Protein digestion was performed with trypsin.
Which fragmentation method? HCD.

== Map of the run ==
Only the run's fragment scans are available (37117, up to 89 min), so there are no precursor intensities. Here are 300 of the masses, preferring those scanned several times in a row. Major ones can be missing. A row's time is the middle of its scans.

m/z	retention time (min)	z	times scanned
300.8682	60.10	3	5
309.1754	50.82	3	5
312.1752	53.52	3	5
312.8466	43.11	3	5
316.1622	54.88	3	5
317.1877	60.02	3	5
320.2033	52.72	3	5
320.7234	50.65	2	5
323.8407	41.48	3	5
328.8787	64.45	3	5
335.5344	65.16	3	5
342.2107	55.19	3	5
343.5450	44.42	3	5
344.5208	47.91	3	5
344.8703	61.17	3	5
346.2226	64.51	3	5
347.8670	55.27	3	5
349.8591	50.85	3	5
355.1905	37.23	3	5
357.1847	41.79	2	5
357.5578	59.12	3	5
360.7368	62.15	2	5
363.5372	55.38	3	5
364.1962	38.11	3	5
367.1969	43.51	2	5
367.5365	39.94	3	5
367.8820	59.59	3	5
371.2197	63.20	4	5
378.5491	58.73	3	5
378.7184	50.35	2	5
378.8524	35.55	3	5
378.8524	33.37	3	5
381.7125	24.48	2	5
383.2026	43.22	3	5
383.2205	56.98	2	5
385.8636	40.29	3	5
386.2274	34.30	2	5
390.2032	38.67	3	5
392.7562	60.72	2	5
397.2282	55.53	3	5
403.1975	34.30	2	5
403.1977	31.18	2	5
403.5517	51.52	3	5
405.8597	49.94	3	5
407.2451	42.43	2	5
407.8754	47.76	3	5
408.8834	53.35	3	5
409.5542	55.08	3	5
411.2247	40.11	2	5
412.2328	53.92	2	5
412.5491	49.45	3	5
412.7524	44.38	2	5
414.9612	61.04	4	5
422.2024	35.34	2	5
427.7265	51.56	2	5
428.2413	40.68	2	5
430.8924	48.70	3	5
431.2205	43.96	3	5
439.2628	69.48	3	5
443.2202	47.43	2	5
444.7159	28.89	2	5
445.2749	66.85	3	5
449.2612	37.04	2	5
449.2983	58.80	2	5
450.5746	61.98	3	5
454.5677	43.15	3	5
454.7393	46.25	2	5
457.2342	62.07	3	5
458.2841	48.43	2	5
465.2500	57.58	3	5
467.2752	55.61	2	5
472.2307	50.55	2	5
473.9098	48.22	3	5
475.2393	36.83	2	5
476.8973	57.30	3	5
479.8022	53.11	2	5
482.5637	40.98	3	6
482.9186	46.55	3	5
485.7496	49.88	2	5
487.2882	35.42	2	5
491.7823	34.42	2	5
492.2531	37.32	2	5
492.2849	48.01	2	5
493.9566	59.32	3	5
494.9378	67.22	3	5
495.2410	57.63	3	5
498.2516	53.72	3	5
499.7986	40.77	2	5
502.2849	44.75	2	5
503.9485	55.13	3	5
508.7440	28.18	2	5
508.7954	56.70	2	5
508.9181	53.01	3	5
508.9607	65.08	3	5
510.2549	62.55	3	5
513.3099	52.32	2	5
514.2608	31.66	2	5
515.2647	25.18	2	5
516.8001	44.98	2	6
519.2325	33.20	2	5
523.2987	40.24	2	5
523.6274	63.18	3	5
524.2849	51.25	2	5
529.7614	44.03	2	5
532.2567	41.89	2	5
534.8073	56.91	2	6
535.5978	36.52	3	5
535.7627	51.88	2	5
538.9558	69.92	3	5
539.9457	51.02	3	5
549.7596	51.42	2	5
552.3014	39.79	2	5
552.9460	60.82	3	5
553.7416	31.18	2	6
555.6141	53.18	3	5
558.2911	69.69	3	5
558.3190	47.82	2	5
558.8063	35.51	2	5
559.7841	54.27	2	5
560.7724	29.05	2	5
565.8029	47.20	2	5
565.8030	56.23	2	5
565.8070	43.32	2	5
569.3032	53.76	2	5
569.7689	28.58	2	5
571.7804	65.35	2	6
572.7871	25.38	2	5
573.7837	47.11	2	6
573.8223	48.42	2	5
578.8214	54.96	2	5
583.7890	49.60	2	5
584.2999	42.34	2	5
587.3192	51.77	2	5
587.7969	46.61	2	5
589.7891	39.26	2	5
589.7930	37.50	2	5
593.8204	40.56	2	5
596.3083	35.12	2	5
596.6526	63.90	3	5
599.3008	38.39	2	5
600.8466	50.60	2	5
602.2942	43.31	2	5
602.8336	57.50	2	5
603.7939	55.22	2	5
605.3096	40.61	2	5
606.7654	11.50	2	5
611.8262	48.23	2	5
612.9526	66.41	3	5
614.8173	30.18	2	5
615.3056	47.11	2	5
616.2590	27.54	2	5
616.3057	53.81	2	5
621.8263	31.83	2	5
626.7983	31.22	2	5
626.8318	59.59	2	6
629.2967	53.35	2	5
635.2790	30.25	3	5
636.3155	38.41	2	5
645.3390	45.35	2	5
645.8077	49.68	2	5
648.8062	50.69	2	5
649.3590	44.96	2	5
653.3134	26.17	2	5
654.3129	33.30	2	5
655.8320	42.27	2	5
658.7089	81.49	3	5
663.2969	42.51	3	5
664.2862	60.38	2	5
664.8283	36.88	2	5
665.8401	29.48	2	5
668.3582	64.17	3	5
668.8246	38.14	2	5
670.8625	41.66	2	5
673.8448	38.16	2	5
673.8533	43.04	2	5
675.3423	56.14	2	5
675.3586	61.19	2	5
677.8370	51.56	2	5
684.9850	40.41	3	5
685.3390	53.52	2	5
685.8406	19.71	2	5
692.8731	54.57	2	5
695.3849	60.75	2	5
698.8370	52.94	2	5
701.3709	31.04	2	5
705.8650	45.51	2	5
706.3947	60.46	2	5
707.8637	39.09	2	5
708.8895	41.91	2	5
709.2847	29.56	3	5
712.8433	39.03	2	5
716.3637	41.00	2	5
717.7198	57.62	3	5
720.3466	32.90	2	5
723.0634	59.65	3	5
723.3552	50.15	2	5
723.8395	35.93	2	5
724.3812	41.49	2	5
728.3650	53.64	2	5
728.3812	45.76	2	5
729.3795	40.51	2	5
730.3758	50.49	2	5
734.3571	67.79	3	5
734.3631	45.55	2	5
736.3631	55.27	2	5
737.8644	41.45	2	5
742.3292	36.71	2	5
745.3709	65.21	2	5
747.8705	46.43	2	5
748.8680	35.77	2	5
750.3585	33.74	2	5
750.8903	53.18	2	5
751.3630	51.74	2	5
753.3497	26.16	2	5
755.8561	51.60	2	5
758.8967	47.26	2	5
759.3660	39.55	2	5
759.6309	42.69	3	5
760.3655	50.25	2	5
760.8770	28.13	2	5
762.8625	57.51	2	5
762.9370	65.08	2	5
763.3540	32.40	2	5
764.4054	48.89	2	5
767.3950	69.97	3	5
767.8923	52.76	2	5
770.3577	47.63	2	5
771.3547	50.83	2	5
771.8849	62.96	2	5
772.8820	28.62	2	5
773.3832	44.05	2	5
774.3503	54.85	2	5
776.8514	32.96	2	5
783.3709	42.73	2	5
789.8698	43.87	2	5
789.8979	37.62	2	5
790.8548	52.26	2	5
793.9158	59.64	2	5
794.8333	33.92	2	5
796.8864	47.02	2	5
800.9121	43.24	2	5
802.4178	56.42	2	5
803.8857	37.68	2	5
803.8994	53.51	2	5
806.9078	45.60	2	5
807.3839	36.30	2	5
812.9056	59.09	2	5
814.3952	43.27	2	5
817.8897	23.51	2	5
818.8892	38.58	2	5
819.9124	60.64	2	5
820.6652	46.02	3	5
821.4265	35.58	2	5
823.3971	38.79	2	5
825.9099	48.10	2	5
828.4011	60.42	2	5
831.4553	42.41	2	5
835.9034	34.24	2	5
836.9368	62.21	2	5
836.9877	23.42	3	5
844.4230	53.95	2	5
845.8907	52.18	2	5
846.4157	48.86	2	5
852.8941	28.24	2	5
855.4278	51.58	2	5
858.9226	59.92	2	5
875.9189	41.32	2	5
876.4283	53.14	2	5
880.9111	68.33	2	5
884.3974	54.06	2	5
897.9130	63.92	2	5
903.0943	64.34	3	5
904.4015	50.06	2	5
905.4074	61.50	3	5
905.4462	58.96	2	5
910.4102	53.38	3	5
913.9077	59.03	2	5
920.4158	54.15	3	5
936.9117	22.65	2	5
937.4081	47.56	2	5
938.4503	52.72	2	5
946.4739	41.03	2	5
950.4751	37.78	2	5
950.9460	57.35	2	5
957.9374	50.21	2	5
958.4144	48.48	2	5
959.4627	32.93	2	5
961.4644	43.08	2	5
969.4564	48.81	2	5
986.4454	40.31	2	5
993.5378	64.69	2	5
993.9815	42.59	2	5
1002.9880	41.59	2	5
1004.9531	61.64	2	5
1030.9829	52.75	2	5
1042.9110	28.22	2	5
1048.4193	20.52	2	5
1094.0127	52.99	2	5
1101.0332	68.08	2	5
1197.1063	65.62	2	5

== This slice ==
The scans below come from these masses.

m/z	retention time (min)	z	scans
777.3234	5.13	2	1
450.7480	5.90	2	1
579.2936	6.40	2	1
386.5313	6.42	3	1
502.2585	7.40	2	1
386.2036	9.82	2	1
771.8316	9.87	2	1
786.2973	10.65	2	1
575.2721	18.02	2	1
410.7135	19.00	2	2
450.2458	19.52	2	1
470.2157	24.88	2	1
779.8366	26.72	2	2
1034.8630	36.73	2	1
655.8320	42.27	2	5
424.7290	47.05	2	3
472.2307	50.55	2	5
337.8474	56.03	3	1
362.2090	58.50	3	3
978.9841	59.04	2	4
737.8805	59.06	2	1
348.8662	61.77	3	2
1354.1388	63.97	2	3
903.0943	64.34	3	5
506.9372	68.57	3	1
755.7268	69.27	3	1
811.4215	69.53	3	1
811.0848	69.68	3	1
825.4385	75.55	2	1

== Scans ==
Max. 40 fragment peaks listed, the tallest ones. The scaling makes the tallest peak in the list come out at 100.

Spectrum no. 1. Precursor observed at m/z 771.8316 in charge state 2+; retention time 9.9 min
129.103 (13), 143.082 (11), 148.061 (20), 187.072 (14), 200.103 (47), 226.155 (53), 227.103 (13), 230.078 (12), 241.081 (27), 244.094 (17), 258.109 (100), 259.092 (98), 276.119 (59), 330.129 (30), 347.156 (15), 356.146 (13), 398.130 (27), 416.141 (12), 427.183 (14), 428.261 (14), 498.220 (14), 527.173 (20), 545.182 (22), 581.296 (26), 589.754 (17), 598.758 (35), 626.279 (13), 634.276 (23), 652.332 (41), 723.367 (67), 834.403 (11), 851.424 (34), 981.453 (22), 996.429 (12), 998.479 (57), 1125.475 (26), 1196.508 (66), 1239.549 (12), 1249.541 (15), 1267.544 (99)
Ranked matches:
1) GDGGEEPKPEEAAQE (99%)
Fragment assignments: y1 = 148.061; y2 = 276.119; y3 = 347.156; y9 = 998.479; b3 = 230.078; b5 = 416.141; b6 = 545.182; b10 = 996.429; b11 = 1125.475; b12 = 1196.508; b12++ = 598.758; b13 = 1267.544; b13++ = 634.276; y2-H2O = 258.109; y2-NH3 = 259.092; y3-NH3 = 330.129; y9-NH3 = 981.453; y11-NH3 = 1239.549; b5-H2O = 398.130; b6-H2O = 527.173; b12-H2O++ = 589.754; b13-H2O = 1249.541; int. AA = 143.082; int. GE = 187.072; int. AQ = 200.103; int. PK = 226.155; int. EP = 227.103; int. GGE = 244.094; int. EEP = 356.146; int. PEEA = 427.183; int. PEEAA = 498.220; int. PKPEE = 581.296; int. PEEAAQ = 626.279; int. PKPEEA = 652.332

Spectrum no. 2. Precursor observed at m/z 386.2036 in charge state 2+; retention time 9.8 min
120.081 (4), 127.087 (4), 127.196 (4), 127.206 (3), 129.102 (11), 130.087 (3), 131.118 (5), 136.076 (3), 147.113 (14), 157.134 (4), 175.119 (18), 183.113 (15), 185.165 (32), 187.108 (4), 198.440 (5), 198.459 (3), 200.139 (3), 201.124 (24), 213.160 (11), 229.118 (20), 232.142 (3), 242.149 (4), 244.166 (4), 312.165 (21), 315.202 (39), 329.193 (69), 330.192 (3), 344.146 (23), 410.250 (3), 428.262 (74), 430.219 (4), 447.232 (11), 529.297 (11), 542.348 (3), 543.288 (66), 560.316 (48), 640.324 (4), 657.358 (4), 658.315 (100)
Ranked matches:
1) IDDVPGR (99%)
Fragment assignments: y1 = 175.119; y2 = 232.142; y3 = 329.193; y4 = 428.262; y5 = 543.288; y6 = 658.315; b2 = 229.118; b3 = 344.146; y3-NH3 = 312.165; y4-H2O = 410.250; a2 = 201.124

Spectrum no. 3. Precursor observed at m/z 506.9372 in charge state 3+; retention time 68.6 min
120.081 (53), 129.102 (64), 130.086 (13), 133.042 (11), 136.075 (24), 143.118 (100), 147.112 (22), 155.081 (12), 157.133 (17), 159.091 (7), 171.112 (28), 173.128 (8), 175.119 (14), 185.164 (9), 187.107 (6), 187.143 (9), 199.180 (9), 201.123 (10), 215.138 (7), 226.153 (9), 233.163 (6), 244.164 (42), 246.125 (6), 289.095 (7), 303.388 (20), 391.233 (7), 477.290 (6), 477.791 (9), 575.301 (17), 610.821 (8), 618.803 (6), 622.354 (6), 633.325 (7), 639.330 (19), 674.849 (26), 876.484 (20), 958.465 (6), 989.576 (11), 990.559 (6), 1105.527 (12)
Ranked matches:
1) GIAGAC(cam)IEDKLFPK (99%)
Fragment assignments: y1 = 147.112; y2 = 244.164; y3 = 391.233; y7 = 876.484; y9++ = 575.301; y10++ = 610.821; y11++ = 639.330; y12++ = 674.849; b2 = 171.112; y1-H2O = 129.102; y1-NH3 = 130.086; y2-H2O = 226.153; a2 = 143.118; int. GAC(cam) = 289.095; imm(F) = 120.081; imm(C(cam)) = 133.042

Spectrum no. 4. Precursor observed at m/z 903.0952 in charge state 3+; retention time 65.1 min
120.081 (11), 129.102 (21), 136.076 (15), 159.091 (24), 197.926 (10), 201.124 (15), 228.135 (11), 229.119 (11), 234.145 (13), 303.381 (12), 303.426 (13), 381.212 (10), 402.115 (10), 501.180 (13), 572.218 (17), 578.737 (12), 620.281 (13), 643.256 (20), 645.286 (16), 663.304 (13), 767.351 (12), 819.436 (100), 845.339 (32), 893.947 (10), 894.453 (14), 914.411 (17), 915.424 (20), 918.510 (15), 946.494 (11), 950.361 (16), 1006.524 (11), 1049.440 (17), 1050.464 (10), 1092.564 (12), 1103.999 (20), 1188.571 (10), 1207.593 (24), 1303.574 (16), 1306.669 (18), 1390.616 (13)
Ranked matches:
1) TTVM(ox)DVYNSM(ox)AGVVDSSVPNNLFSK (90%)
Fragment assignments: y2 = 234.145; y3 = 381.212; y7 = 819.436; y8 = 918.510; y10 = 1092.564; y11 = 1207.593; y12 = 1306.669; b6 = 663.304; y1-H2O = 129.102; b6-H2O = 645.286; int. AGV = 228.135; imm(F) = 120.081; imm(Y) = 136.076

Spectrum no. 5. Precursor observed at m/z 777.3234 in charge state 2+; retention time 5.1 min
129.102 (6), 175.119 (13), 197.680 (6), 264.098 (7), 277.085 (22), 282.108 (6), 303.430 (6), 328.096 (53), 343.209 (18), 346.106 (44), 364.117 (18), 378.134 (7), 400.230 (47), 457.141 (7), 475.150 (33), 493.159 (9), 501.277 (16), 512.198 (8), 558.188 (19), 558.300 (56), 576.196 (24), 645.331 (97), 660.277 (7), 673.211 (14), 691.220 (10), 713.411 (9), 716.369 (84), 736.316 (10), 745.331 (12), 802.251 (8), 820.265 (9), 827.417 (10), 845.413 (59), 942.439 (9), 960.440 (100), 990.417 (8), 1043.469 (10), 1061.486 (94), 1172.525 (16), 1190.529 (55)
Ranked matches:
1) ESM(ox)ETDEASGTGPAR (99%)
Fragment assignments: y1 = 175.119; y3 = 343.209; y4 = 400.230; y5 = 501.277; y6 = 558.300; y7 = 645.331; y8 = 716.369; y9 = 845.413; y10 = 960.440; y11 = 1061.486; y12 = 1190.529; b3 = 364.117; b4 = 493.159; y11-H2O = 1043.469; y12-H2O = 1172.525; y13-H2O++ = 660.277; b3-H2O = 346.106; b4-H2O = 475.150; b5-H2O = 576.196; b6-H2O = 691.220; b7-H2O = 820.265; int. M(ox)E = 277.085; int. M(ox)ET = 378.134

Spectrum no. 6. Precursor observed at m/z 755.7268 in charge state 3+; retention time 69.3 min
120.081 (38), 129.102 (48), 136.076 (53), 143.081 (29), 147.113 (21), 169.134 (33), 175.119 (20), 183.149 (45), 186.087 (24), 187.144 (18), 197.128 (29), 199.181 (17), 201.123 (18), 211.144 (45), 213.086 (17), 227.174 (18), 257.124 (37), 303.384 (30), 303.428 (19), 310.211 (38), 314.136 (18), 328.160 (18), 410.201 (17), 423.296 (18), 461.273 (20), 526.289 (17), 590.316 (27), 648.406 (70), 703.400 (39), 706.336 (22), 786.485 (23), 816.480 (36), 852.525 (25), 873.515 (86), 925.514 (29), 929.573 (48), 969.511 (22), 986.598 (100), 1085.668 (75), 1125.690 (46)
Ranked matches:
1) AANAGSNDM(ox)KYPVLLLESVQK isolated at M+1 (95%)
2) AANAGSN(deam)DM(ox)KYPVLLLESVQK (5%)
Fragment assignments, taking the likeliest candidate: y1 = 147.113; y4 = 461.273; y5 = 590.316; y6 = 703.400; y7 = 816.480; y8 = 929.573; y10 = 1125.690; b2 = 143.081; b3 = 257.124; b4 = 328.160; y1-H2O = 129.102; int. PVL = 310.211; int. PVLL = 423.296; imm(Y) = 136.076

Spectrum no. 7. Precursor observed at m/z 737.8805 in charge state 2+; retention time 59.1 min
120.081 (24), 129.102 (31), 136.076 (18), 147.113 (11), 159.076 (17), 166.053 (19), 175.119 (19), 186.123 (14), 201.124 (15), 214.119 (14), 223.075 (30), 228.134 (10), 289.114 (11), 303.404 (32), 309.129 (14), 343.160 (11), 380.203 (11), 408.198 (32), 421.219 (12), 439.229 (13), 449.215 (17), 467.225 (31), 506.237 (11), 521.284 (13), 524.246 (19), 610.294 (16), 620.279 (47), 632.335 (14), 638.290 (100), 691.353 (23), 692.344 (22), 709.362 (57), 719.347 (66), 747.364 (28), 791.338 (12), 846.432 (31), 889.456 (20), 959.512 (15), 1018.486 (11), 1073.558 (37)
Ranked matches:
1) SSNINLVDLAGSER (99%)
Fragment assignments: y1 = 175.119; y6 = 632.335; y7 = 747.364; y8 = 846.432; y9 = 959.512; y10 = 1073.558; b3 = 289.114

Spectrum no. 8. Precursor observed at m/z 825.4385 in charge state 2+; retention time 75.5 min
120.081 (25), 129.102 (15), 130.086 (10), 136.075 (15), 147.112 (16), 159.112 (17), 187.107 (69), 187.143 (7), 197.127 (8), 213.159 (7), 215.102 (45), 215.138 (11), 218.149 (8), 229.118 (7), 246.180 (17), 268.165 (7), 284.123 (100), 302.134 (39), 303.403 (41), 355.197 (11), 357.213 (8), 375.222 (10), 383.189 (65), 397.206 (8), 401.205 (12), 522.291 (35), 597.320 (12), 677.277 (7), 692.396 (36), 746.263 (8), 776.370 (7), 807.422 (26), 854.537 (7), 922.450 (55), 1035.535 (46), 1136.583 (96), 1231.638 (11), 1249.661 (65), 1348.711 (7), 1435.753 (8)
Ranked matches: unidentified

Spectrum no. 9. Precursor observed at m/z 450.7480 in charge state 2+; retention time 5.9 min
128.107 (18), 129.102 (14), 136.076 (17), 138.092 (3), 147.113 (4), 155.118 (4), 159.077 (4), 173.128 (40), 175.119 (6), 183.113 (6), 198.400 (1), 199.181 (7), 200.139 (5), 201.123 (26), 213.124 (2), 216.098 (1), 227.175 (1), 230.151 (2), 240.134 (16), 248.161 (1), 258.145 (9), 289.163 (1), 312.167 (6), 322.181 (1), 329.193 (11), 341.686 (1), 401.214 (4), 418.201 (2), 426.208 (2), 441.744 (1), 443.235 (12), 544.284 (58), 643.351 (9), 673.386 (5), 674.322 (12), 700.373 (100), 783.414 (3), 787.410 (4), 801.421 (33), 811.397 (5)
Ranked matches:
1) VTGVTNPGR (99%)
Fragment assignments: y1 = 175.119; y3 = 329.193; y4 = 443.235; y5 = 544.284; y6 = 643.351; y6++ = 322.181; y7 = 700.373; y8 = 801.421; y8++ = 401.214; b2 = 201.123; b3 = 258.145; y3-NH3 = 312.167; y4-NH3 = 426.208; y7-H2O++ = 341.686; y8-H2O = 783.414; b2-H2O = 183.113; b3-H2O = 240.134; a2 = 173.128; a3 = 230.151; precursor-H2O++ = 441.744; int. TG = 159.077; int. TN = 216.098

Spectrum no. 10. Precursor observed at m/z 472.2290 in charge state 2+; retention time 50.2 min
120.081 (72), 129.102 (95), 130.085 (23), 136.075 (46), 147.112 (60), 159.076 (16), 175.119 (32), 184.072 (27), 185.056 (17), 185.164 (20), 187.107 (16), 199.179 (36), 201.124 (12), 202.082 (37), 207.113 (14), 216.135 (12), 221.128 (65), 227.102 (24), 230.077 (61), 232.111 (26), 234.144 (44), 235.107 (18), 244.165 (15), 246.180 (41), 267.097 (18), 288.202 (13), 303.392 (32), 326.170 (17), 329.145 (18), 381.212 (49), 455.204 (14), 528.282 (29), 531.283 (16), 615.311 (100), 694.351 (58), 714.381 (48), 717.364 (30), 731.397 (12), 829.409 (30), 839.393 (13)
Ranked matches:
1) NDVSFFSK (99%)
Fragment assignments: y1 = 147.112; y2 = 234.144; y3 = 381.212; y4 = 528.282; y5 = 615.311; y6 = 714.381; y7 = 829.409; b2 = 230.077; b3 = 329.145; y1-H2O = 129.102; y1-NH3 = 130.085; y2-H2O = 216.135; a2 = 202.082; int. VS = 187.107; int. SF-CO = 207.113; int. SF = 235.107; imm(F) = 120.081

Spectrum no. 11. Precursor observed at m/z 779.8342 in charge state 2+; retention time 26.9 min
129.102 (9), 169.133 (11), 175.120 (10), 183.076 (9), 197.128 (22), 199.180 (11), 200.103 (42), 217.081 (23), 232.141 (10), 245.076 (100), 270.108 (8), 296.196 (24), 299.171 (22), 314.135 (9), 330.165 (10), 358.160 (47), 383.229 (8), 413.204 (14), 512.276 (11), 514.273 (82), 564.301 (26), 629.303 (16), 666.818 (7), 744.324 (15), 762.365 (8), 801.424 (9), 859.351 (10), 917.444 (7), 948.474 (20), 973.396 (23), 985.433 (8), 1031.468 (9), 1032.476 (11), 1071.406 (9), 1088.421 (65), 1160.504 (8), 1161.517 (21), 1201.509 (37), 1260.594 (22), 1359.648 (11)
Ranked matches:
1) DEIIDNDDDPNAGR (99%)
Fragment assignments: y1 = 175.120; y2 = 232.141; y5 = 514.273; y6 = 629.303; y7 = 744.324; y8 = 859.351; y9 = 973.396; y10 = 1088.421; y11 = 1201.509; b2 = 245.076; b3 = 358.160; y10-NH3 = 1071.406; a2 = 217.081; a3 = 330.165

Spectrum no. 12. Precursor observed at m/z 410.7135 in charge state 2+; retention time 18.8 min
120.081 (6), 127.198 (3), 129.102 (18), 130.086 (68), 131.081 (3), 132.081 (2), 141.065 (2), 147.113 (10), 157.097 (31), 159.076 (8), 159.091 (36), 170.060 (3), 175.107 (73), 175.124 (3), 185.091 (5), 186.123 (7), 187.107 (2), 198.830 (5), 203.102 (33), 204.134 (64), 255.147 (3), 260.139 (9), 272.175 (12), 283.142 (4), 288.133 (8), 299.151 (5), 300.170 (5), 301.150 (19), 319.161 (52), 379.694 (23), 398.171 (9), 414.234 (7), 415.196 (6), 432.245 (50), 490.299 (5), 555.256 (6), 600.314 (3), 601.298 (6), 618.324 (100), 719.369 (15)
Ranked matches:
1) TTWLDGK (99%)
Fragment assignments: y1 = 147.113; y2 = 204.134; y3 = 319.161; y4 = 432.245; y5 = 618.324; y6 = 719.369; b2 = 203.102; y1-H2O = 129.102; y1-NH3 = 130.086; y2-H2O = 186.123; y2-NH3 = 187.107; y3-H2O = 301.150; y4-H2O = 414.234; y5-H2O = 600.314; y5-NH3 = 601.298; b2-H2O = 185.091; a2 = 175.107; int. TW-CO = 260.139; int. WL-CO = 272.175; int. TW = 288.133; int. WL = 300.170; int. WLD = 415.196; imm(W) = 159.091

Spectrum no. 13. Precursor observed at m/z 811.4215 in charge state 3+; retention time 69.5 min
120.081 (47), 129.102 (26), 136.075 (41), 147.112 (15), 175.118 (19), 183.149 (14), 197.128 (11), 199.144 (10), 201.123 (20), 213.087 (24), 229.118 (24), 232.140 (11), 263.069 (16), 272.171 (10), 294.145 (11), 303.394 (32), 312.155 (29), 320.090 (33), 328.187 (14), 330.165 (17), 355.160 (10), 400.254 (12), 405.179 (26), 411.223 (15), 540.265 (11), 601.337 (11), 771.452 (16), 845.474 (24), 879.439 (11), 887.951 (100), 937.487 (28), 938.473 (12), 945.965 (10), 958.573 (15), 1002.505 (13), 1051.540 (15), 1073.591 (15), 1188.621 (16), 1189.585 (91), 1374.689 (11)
Ranked matches:
1) ETVVEVPTTTWDDIGGLDTVKR isolated at M+1 (90%)
Fragment assignments: y1 = 175.118; y8 = 845.474; y9 = 958.573; y10 = 1073.591; y11 = 1188.621; y12 = 1374.689; y16++ = 887.951; y17++ = 937.487; y19++ = 1051.540; b3 = 330.165; y16-NH3++ = 879.439; b2-H2O = 213.087; b3-H2O = 312.155; b4-H2O = 411.223; b5-H2O = 540.265; b9-H2O = 938.473; int. VP = 197.128; int. VV = 199.144; int. TV = 201.123; int. VE = 229.118; int. VVE = 328.187

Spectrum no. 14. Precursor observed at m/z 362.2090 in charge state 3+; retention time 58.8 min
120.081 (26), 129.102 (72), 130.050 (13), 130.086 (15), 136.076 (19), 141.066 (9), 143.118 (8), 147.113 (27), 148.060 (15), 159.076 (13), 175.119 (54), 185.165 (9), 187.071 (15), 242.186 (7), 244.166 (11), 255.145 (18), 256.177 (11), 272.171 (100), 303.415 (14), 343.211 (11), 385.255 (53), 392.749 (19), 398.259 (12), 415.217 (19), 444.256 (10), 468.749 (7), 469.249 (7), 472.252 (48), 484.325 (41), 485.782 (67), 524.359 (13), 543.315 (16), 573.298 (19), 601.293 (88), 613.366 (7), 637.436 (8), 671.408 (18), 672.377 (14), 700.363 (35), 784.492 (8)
Ranked matches:
1) RVSEEVLPR (50%)
2) RVSEEVIPR (50%)
Fragment assignments, taking the likeliest candidate: y1 = 175.119; y2 = 272.171; y3 = 385.255; y4 = 484.325; y5 = 613.366; b2 = 256.177; b3 = 343.211; b4 = 472.252; b5 = 601.293; b6 = 700.363; y2-NH3 = 255.145; b2-NH3++ = 120.081; a4 = 444.256; a5 = 573.298

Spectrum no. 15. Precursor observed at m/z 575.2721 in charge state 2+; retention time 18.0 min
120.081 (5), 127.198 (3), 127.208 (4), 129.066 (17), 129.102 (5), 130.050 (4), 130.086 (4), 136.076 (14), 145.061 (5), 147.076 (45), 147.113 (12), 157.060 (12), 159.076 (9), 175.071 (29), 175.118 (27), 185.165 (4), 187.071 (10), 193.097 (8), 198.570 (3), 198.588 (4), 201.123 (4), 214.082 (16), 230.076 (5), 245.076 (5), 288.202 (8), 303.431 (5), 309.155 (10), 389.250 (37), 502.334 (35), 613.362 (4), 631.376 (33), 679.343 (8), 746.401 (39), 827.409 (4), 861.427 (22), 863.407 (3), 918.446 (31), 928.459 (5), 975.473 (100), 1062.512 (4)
Ranked matches:
1) SSGGDDEITLR (99%)
Fragment assignments: y1 = 175.118; y2 = 288.202; y3 = 389.250; y4 = 502.334; y5 = 631.376; y6 = 746.401; y7 = 861.427; y8 = 918.446; y9 = 975.473; y10 = 1062.512; b2 = 175.071; y5-H2O = 613.362; b2-H2O = 157.060; b3-H2O = 214.082; a2 = 147.076; int. SG = 145.061; int. GGD = 230.076; int. DE = 245.076

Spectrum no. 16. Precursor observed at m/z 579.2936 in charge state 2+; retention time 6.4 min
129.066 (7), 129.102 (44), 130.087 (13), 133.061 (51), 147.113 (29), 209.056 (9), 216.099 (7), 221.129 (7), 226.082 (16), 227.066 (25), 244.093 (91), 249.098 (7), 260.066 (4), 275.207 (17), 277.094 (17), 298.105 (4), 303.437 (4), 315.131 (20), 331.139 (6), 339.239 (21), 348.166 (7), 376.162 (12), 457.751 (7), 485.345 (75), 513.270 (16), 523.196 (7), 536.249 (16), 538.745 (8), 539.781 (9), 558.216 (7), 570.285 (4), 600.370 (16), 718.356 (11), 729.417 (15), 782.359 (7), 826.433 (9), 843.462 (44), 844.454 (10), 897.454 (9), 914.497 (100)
Ranked matches:
1) DQANEDPLKK (99%)
Fragment assignments: y1 = 147.113; y2 = 275.207; y4 = 485.345; y5 = 600.370; y6 = 729.417; y7 = 843.462; y8 = 914.497; y8++ = 457.751; b2 = 244.093; b3 = 315.131; b5 = 558.216; y1-H2O = 129.102; y1-NH3 = 130.087; y7-NH3 = 826.433; y9-NH3++ = 513.270; b2-H2O = 226.082; b2-NH3 = 227.066; b3-NH3 = 298.105; a2 = 216.099; precursor-H2O++ = 570.285; int. PLK = 339.239

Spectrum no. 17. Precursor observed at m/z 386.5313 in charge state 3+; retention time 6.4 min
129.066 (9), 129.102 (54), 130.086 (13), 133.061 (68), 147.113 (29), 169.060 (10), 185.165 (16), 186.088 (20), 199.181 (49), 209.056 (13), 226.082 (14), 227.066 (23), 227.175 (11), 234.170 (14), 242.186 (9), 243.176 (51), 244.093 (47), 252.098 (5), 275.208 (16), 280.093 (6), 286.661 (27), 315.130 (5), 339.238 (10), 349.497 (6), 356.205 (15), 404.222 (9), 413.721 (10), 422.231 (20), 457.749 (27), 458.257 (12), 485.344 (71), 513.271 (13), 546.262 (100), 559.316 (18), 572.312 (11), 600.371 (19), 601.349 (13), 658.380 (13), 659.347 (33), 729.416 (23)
Same neutral mass as scan 16, at another charge and at about the same time. Recurring here: scan 16's b2, b3, y1, y2, y4, y5, y6 and y8++.
Ranked matches:
1) DQANEDPLKK (99%)
Fragment assignments: y1 = 147.113; y2 = 275.208; y4 = 485.344; y4++ = 243.176; y5 = 600.371; y6 = 729.416; y7++ = 422.231; y8++ = 457.749; b2 = 244.093; b3 = 315.130; y1-H2O = 129.102; y1-NH3 = 130.086; y6-H2O++ = 356.205; y7-NH3++ = 413.721; y9-NH3++ = 513.271; b2-H2O = 226.082; b2-NH3 = 227.066; int. AN = 186.088; int. LK = 242.186; int. PLK = 339.238

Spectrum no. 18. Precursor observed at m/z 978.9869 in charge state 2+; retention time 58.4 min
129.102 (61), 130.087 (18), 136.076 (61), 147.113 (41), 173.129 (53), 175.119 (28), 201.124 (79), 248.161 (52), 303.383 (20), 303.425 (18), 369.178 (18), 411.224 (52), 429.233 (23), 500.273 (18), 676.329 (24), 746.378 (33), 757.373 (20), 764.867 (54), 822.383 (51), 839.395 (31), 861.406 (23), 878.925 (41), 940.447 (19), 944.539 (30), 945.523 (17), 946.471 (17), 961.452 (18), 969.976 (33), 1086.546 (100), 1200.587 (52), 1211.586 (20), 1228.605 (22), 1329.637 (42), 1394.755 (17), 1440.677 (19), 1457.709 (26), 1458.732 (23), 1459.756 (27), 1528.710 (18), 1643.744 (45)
Ranked matches:
1) SLIDAQENPKDATYYTK (99%)
Fragment assignments: y1 = 147.113; y2 = 248.161; y3 = 411.224; y6 = 746.378; y7 = 861.406; y9 = 1086.546; y10 = 1200.587; y11 = 1329.637; y12 = 1457.709; y13 = 1528.710; y13++ = 764.867; y14 = 1643.744; y14++ = 822.383; y15++ = 878.925; b2 = 201.124; b4 = 429.233; b5 = 500.273; b7 = 757.373; b11 = 1211.586; y1-H2O = 129.102; y1-NH3 = 130.087; y12-NH3 = 1440.677; a2 = 173.129; precursor-H2O++ = 969.976; int. PKDATY = 676.329; imm(Y) = 136.076

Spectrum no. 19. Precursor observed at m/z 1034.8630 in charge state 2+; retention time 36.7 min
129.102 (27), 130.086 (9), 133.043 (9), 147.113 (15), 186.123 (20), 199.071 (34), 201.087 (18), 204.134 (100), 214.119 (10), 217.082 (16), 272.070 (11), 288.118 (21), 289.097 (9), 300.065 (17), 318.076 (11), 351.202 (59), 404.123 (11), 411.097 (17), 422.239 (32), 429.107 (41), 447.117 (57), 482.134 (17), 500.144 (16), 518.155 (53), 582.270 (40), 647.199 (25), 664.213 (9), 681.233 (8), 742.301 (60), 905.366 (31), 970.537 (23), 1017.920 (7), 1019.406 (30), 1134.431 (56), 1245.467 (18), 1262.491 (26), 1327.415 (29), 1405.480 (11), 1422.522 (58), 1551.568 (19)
Ranked matches:
1) C(pyrocam)SSEAEC(cam)QDNYC(cam)C(cam)AFGK (70%)
2) anything else (30%)
Fragment assignments: y1 = 147.113; y2 = 204.134; y3 = 351.202; y4 = 422.239; y5 = 582.270; y6 = 742.301; y7 = 905.366; y8 = 1019.406; y9 = 1134.431; y10 = 1262.491; y11 = 1422.522; y12 = 1551.568; b3 = 318.076; b4 = 447.117; b5 = 518.155; b6 = 647.199; b11 = 1327.415; y1-H2O = 129.102; y1-NH3 = 130.086; y2-H2O = 186.123; y10-NH3 = 1245.467; b3-H2O = 300.065; b4-H2O = 429.107; b5-H2O = 500.144; int. SE-H2O = 199.071; int. EA = 201.087; int. SE = 217.082; int. SEA = 288.118; int. C(cam)Q = 289.097; int. C(cam)QD = 404.123; imm(C(cam)) = 133.043

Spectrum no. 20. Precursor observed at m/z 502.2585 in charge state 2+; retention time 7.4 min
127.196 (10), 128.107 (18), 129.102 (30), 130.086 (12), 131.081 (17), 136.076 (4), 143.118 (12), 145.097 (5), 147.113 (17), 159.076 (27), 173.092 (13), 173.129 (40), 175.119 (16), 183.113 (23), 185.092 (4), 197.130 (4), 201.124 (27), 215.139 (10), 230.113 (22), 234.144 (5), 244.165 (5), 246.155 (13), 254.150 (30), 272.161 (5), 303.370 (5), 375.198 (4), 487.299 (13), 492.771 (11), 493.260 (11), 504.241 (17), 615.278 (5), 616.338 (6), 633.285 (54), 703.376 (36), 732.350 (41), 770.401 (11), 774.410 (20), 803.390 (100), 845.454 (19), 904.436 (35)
Ranked matches:
1) VTAVEEEAR (99%)
Fragment assignments: y1 = 175.119; y2 = 246.155; y3 = 375.198; y4 = 504.241; y5 = 633.285; y6 = 732.350; y7 = 803.390; y8 = 904.436; b2 = 201.124; b3 = 272.161; y5-H2O = 615.278; b2-H2O = 183.113; b3-H2O = 254.150; a2 = 173.129; a3 = 244.165; int. TA-CO = 145.097; int. TA = 173.092

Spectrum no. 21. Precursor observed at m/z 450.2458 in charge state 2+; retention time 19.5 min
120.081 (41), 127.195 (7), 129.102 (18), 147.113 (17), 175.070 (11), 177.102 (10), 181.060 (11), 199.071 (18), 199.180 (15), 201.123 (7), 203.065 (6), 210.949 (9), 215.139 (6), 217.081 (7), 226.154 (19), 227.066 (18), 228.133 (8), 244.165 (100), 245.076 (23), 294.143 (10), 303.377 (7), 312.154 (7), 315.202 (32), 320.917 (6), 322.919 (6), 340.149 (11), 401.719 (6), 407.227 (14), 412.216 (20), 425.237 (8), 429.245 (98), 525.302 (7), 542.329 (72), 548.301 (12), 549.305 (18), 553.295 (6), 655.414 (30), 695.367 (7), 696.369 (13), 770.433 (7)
Ranked matches:
1) EDLINAPK (99%)
Fragment assignments: y1 = 147.113; y2 = 244.165; y3 = 315.202; y4 = 429.245; y5 = 542.329; y6 = 655.414; y7 = 770.433; b2 = 245.076; y1-H2O = 129.102; y2-H2O = 226.154; y4-NH3 = 412.216; y5-NH3 = 525.302; b2-H2O = 227.066; b3-H2O = 340.149; a2 = 217.081; int. IN = 228.133

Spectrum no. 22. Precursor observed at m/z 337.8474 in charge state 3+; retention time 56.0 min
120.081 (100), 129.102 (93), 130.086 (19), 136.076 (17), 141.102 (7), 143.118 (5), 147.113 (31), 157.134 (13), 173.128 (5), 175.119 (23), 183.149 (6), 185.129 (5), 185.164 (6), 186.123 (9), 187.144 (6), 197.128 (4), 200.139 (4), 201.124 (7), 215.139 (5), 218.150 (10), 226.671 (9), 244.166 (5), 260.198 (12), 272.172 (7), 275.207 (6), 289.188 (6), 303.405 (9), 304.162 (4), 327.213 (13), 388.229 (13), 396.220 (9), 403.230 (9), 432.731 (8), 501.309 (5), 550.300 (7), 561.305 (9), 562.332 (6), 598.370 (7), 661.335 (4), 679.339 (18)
Ranked matches:
1) FGKEFNAAK (99%)
Fragment assignments: y1 = 147.113; y2 = 218.150; y3 = 289.188; y4 = 403.230; y5 = 550.300; y6 = 679.339; y8++ = 432.731; y1-H2O = 129.102; y1-NH3 = 130.086; y2-H2O = 200.139; y2-NH3 = 201.124; y6-H2O = 661.335; int. GK = 186.123; imm(F) = 120.081

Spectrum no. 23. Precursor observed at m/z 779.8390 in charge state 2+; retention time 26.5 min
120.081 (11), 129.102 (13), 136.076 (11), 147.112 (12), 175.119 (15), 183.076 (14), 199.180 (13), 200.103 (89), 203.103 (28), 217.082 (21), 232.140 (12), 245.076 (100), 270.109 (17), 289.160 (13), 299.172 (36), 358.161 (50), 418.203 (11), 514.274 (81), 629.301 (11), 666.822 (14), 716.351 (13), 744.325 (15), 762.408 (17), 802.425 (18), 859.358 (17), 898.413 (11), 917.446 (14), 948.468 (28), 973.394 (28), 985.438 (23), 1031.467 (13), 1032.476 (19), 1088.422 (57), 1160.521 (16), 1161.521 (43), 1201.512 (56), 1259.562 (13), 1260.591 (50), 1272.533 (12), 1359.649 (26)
The same precursor as scan 11 and at about the same time. The peaks in common include scan 11's y2, y5, y6, y7, y8, y9, y10 and y11.
Ranked matches:
1) DEIIDNDDDPNAGR (99%)
Fragment assignments: y1 = 175.119; y2 = 232.140; y5 = 514.274; y6 = 629.301; y7 = 744.325; y8 = 859.358; y9 = 973.394; y10 = 1088.422; y11 = 1201.512; b2 = 245.076; b3 = 358.161; a2 = 217.082

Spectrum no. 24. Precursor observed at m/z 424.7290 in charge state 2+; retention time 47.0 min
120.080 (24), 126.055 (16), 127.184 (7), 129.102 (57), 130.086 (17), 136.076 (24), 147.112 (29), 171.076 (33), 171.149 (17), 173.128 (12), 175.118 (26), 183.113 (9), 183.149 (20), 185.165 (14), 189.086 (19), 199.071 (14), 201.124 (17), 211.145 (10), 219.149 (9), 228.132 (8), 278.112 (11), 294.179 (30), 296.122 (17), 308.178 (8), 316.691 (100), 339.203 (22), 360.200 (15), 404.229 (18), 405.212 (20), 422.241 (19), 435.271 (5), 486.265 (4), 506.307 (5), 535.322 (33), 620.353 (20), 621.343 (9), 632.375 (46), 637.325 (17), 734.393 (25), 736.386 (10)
Ranked matches:
1) ESPLQFK (95%)
Fragment assignments: y1 = 147.112; y2 = 294.179; y3 = 422.241; y4 = 535.322; y5 = 632.375; y5++ = 316.691; y1-H2O = 129.102; y1-NH3 = 130.086; y3-H2O = 404.229; y3-NH3 = 405.212; y5-NH3++ = 308.178; b2-H2O = 199.071; b3-H2O = 296.122; a2 = 189.086; int. PL-CO = 183.149; int. PL = 211.145; int. PLQ = 339.203; imm(F) = 120.080

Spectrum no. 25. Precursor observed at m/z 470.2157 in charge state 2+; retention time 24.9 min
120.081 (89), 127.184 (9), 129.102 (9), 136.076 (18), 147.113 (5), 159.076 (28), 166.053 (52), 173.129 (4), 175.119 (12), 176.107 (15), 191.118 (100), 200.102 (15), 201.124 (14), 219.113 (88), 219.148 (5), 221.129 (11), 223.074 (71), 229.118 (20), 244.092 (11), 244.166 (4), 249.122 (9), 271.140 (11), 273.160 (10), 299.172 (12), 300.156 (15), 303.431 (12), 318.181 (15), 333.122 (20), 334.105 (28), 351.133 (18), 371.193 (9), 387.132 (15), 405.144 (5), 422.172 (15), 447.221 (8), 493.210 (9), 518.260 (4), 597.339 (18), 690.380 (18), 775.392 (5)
Ranked matches:
1) AFVEAAQGM(ox) (99%)
Fragment assignments: y1 = 166.053; y2 = 223.074; y3 = 351.133; y4 = 422.172; y5 = 493.210; b2 = 219.113; b3 = 318.181; b4 = 447.221; b5 = 518.260; y2-CH4SO = 159.076; y3-H2O = 333.122; y3-NH3 = 334.105; y4-NH3 = 405.144; a2 = 191.118; int. AQ = 200.102; int. VE-CO = 201.124; int. VE = 229.118; int. AAQ = 271.140; int. VEA = 300.156; int. VEAA = 371.193; imm(F) = 120.081

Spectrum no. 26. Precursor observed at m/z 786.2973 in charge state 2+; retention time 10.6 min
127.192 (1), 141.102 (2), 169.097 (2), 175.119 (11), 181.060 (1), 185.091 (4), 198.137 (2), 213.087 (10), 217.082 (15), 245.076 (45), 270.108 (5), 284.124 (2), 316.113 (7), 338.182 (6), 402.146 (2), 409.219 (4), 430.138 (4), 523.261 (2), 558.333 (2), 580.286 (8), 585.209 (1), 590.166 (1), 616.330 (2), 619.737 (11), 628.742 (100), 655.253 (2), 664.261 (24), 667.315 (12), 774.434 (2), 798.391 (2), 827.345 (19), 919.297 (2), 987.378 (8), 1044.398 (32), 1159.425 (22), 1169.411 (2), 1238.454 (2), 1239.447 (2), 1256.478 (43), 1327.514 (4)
Ranked matches:
1) DEAPDGC(cam)C(cam)SGNAYR (99%)
Fragment assignments: y1 = 175.119; y2 = 338.182; y3 = 409.219; y4 = 523.261; y5 = 580.286; y6 = 667.315; y7 = 827.345; y8 = 987.378; y9 = 1044.398; y10 = 1159.425; y11 = 1256.478; y11++ = 628.742; y12 = 1327.514; y12++ = 664.261; b2 = 245.076; b3 = 316.113; b6 = 585.209; y11-NH3 = 1239.447; y11-H2O++ = 619.737; y12-H2O++ = 655.253; a2 = 217.082; int. AP-CO = 141.102; int. AP = 169.097; int. PD-CO = 185.091; int. PD = 213.087; int. PDG = 270.108; int. APD = 284.124; int. PDGC(cam) = 430.138; int. PDGC(cam)C(cam) = 590.166

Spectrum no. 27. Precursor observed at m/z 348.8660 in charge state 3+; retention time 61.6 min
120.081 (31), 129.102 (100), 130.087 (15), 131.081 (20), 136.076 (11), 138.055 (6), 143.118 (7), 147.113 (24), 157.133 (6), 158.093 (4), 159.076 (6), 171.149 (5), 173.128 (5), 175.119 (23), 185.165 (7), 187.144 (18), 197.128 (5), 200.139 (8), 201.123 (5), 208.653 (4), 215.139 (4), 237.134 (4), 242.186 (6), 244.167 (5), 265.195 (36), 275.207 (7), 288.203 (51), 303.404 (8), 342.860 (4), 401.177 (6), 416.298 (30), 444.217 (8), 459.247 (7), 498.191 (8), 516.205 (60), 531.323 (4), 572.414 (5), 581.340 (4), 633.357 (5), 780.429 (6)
Ranked matches:
1) ERDDLKLR (99%)
Fragment assignments: y1 = 175.119; y2 = 288.203; y3 = 416.298; y3++ = 208.653; y4++ = 265.195; b3 = 401.177; b4 = 516.205; y1-NH3 = 158.093; y3-NH3++ = 200.139; b4-H2O = 498.191; precursor-H2O+++ = 342.860; int. LK = 242.186

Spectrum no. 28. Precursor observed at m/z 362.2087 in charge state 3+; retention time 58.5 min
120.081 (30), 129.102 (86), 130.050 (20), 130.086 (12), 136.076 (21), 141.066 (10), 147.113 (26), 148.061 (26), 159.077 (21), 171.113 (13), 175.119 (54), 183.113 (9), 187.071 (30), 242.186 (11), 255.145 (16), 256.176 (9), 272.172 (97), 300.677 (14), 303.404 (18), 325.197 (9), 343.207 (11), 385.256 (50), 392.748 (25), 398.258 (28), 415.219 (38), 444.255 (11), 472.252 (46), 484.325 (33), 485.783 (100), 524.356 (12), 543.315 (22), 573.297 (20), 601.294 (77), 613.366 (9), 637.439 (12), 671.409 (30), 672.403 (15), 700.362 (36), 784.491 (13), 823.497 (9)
Ranked matches:
1) RVSEEVLPR (50%)
2) RVSEEVIPR (50%)
Fragment assignments, taking the likeliest candidate: y1 = 175.119; y2 = 272.172; y3 = 385.256; y4 = 484.325; y5 = 613.366; b2 = 256.176; b3 = 343.207; b4 = 472.252; b5 = 601.294; b6 = 700.362; y2-NH3 = 255.145; b2-NH3++ = 120.081; b3-H2O = 325.197; a4 = 444.255; a5 = 573.297

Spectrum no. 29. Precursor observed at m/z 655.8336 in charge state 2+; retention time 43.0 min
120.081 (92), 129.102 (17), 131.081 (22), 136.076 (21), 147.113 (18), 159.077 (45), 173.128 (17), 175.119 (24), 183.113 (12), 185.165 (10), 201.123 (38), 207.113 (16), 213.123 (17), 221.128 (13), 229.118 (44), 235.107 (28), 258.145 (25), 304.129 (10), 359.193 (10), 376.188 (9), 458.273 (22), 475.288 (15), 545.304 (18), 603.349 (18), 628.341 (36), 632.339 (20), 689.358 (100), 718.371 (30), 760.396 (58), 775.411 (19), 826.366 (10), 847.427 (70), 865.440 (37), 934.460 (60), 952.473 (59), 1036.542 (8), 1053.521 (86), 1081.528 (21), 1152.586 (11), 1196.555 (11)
Ranked matches:
1) SAVTSFDQSQLK (99%)
Fragment assignments: y1 = 147.113; y4 = 475.288; y5 = 603.349; y6 = 718.371; y7 = 865.440; y8 = 952.473; y9 = 1053.521; y10 = 1152.586; b2 = 159.077; b3 = 258.145; b4 = 359.193; y1-H2O = 129.102; y7-H2O = 847.427; y8-H2O = 934.460; a2 = 131.081; int. VT-CO = 173.128; int. VT-H2O = 183.113; int. VT = 201.123; int. SF-CO = 207.113; int. SF = 235.107; imm(F) = 120.081

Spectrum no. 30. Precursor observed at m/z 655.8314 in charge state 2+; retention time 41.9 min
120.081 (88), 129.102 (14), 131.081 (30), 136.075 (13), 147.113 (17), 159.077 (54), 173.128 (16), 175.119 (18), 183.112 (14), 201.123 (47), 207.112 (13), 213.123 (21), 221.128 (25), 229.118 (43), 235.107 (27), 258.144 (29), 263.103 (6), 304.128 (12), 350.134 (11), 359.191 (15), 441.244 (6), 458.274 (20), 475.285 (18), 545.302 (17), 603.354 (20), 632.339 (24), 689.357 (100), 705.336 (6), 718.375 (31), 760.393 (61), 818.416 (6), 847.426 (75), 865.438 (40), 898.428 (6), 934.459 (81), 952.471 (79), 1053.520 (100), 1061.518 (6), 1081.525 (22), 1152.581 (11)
The same precursor as scan 29. The peaks in common include scan 29's y1, y4, y5, y6, y7, y8, y9 and y10.
Ranked matches:
1) SAVTSFDQSQLK (99%)
Fragment assignments: y1 = 147.113; y4 = 475.285; y5 = 603.354; y6 = 718.375; y7 = 865.438; y8 = 952.471; y9 = 1053.520; y10 = 1152.581; b2 = 159.077; b3 = 258.144; b4 = 359.191; y1-H2O = 129.102; y7-H2O = 847.426; y8-H2O = 934.459; a2 = 131.081; int. VT-CO = 173.128; int. VT-H2O = 183.112; int. VT = 201.123; int. SF-CO = 207.112; int. SF = 235.107; int. FD = 263.103; int. SFD = 350.134; imm(F) = 120.081

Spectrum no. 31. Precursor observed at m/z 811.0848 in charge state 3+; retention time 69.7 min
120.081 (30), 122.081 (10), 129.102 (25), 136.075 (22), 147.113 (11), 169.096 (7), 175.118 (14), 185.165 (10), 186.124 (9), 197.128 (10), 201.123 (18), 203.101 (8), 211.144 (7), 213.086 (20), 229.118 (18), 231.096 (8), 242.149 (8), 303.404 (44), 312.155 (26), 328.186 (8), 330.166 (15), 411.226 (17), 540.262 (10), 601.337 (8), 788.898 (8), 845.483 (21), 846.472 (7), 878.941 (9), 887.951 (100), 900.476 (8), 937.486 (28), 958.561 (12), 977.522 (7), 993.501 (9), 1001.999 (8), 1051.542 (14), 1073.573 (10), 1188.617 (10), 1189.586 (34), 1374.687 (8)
Ranked matches:
1) ETVVEVPTTTWDDIGGLDTVKR (99%)
Fragment assignments: y1 = 175.118; y8 = 845.483; y9 = 958.561; y11 = 1188.617; y12 = 1374.687; y14++ = 788.898; y16++ = 887.951; y17++ = 937.486; y18++ = 1001.999; y19++ = 1051.542; b2 = 231.096; b3 = 330.166; y5-NH3 = 601.337; y16-H2O++ = 878.941; y18-NH3++ = 993.501; b2-H2O = 213.086; b3-H2O = 312.155; b4-H2O = 411.226; b5-H2O = 540.262; a2 = 203.101; int. VP = 197.128; int. TV = 201.123; int. VE = 229.118; int. VVE = 328.186

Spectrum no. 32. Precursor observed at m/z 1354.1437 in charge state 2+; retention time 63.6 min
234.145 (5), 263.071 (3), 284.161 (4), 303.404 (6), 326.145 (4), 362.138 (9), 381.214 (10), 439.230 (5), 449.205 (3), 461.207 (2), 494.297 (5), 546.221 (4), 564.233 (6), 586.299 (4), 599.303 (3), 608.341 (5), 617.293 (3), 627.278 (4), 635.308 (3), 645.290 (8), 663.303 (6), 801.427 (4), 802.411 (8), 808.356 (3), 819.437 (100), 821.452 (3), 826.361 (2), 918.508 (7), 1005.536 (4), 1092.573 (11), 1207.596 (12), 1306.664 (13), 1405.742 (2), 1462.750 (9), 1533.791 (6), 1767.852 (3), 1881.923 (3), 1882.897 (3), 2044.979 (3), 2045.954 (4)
Same neutral mass as scan 4, in a different charge state. The peaks in common include scan 4's b6, y2, y3, y7, y8, y10, y11 and y12.
Ranked matches:
1) TTVM(ox)DVYNSM(ox)AGVVDSSVPNNLFSK (90%)
Fragment assignments: y2 = 234.145; y3 = 381.214; y4 = 494.297; y5 = 608.341; y7 = 819.437; y8 = 918.508; y9 = 1005.536; y10 = 1092.573; y11 = 1207.596; y12 = 1306.664; y13 = 1405.742; y14 = 1462.750; y15 = 1533.791; y17 = 1767.852; y19 = 2044.979; b4 = 449.205; b5 = 564.233; b6 = 663.303; b7 = 826.361; y7-H2O = 801.427; y7-NH3 = 802.411; b3-H2O = 284.161; b5-H2O = 546.221; b6-CH4SO = 599.303; b6-H2O = 645.290; b7-H2O = 808.356; a6 = 635.308; int. M(ox)D = 263.071; int. PNN = 326.145; int. VM(ox)D = 362.138; int. PNNL = 439.230; int. VM(ox)DV = 461.207; int. PNNLF = 586.299

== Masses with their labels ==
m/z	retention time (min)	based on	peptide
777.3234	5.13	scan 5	ESM(ox)ETDEASGTGPAR
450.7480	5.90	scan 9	VTGVTNPGR
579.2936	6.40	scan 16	DQANEDPLKK
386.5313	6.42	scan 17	DQANEDPLKK
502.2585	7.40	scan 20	VTAVEEEAR
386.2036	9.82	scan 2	IDDVPGR
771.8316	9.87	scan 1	GDGGEEPKPEEAAQE
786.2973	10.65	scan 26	DEAPDGC(cam)C(cam)SGNAYR
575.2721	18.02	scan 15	SSGGDDEITLR
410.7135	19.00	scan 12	TTWLDGK
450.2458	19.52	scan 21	EDLINAPK
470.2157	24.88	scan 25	AFVEAAQGM(ox)
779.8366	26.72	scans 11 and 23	DEIIDNDDDPNAGR
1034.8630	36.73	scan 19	C(pyrocam)SSEAEC(cam)QDNYC(cam)C(cam)AFGK (uncertain)
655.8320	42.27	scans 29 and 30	SAVTSFDQSQLK
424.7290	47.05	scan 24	ESPLQFK
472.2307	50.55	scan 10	NDVSFFSK
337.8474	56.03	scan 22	FGKEFNAAK
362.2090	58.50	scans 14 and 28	RVSEEVLPR (I or L uncertain)
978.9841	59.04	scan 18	SLIDAQENPKDATYYTK
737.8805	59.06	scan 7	SSNINLVDLAGSER
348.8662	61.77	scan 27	ERDDLKLR
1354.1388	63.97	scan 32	TTVM(ox)DVYNSM(ox)AGVVDSSVPNNLFSK
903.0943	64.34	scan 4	TTVM(ox)DVYNSM(ox)AGVVDSSVPNNLFSK
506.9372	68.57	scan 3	GIAGAC(cam)IEDKLFPK
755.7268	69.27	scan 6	AANAGSNDM(ox)KYPVLLLESVQK isolated at M+1
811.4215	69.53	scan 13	ETVVEVPTTTWDDIGGLDTVKR isolated at M+1
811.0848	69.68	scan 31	ETVVEVPTTTWDDIGGLDTVKR
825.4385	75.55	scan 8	not assigned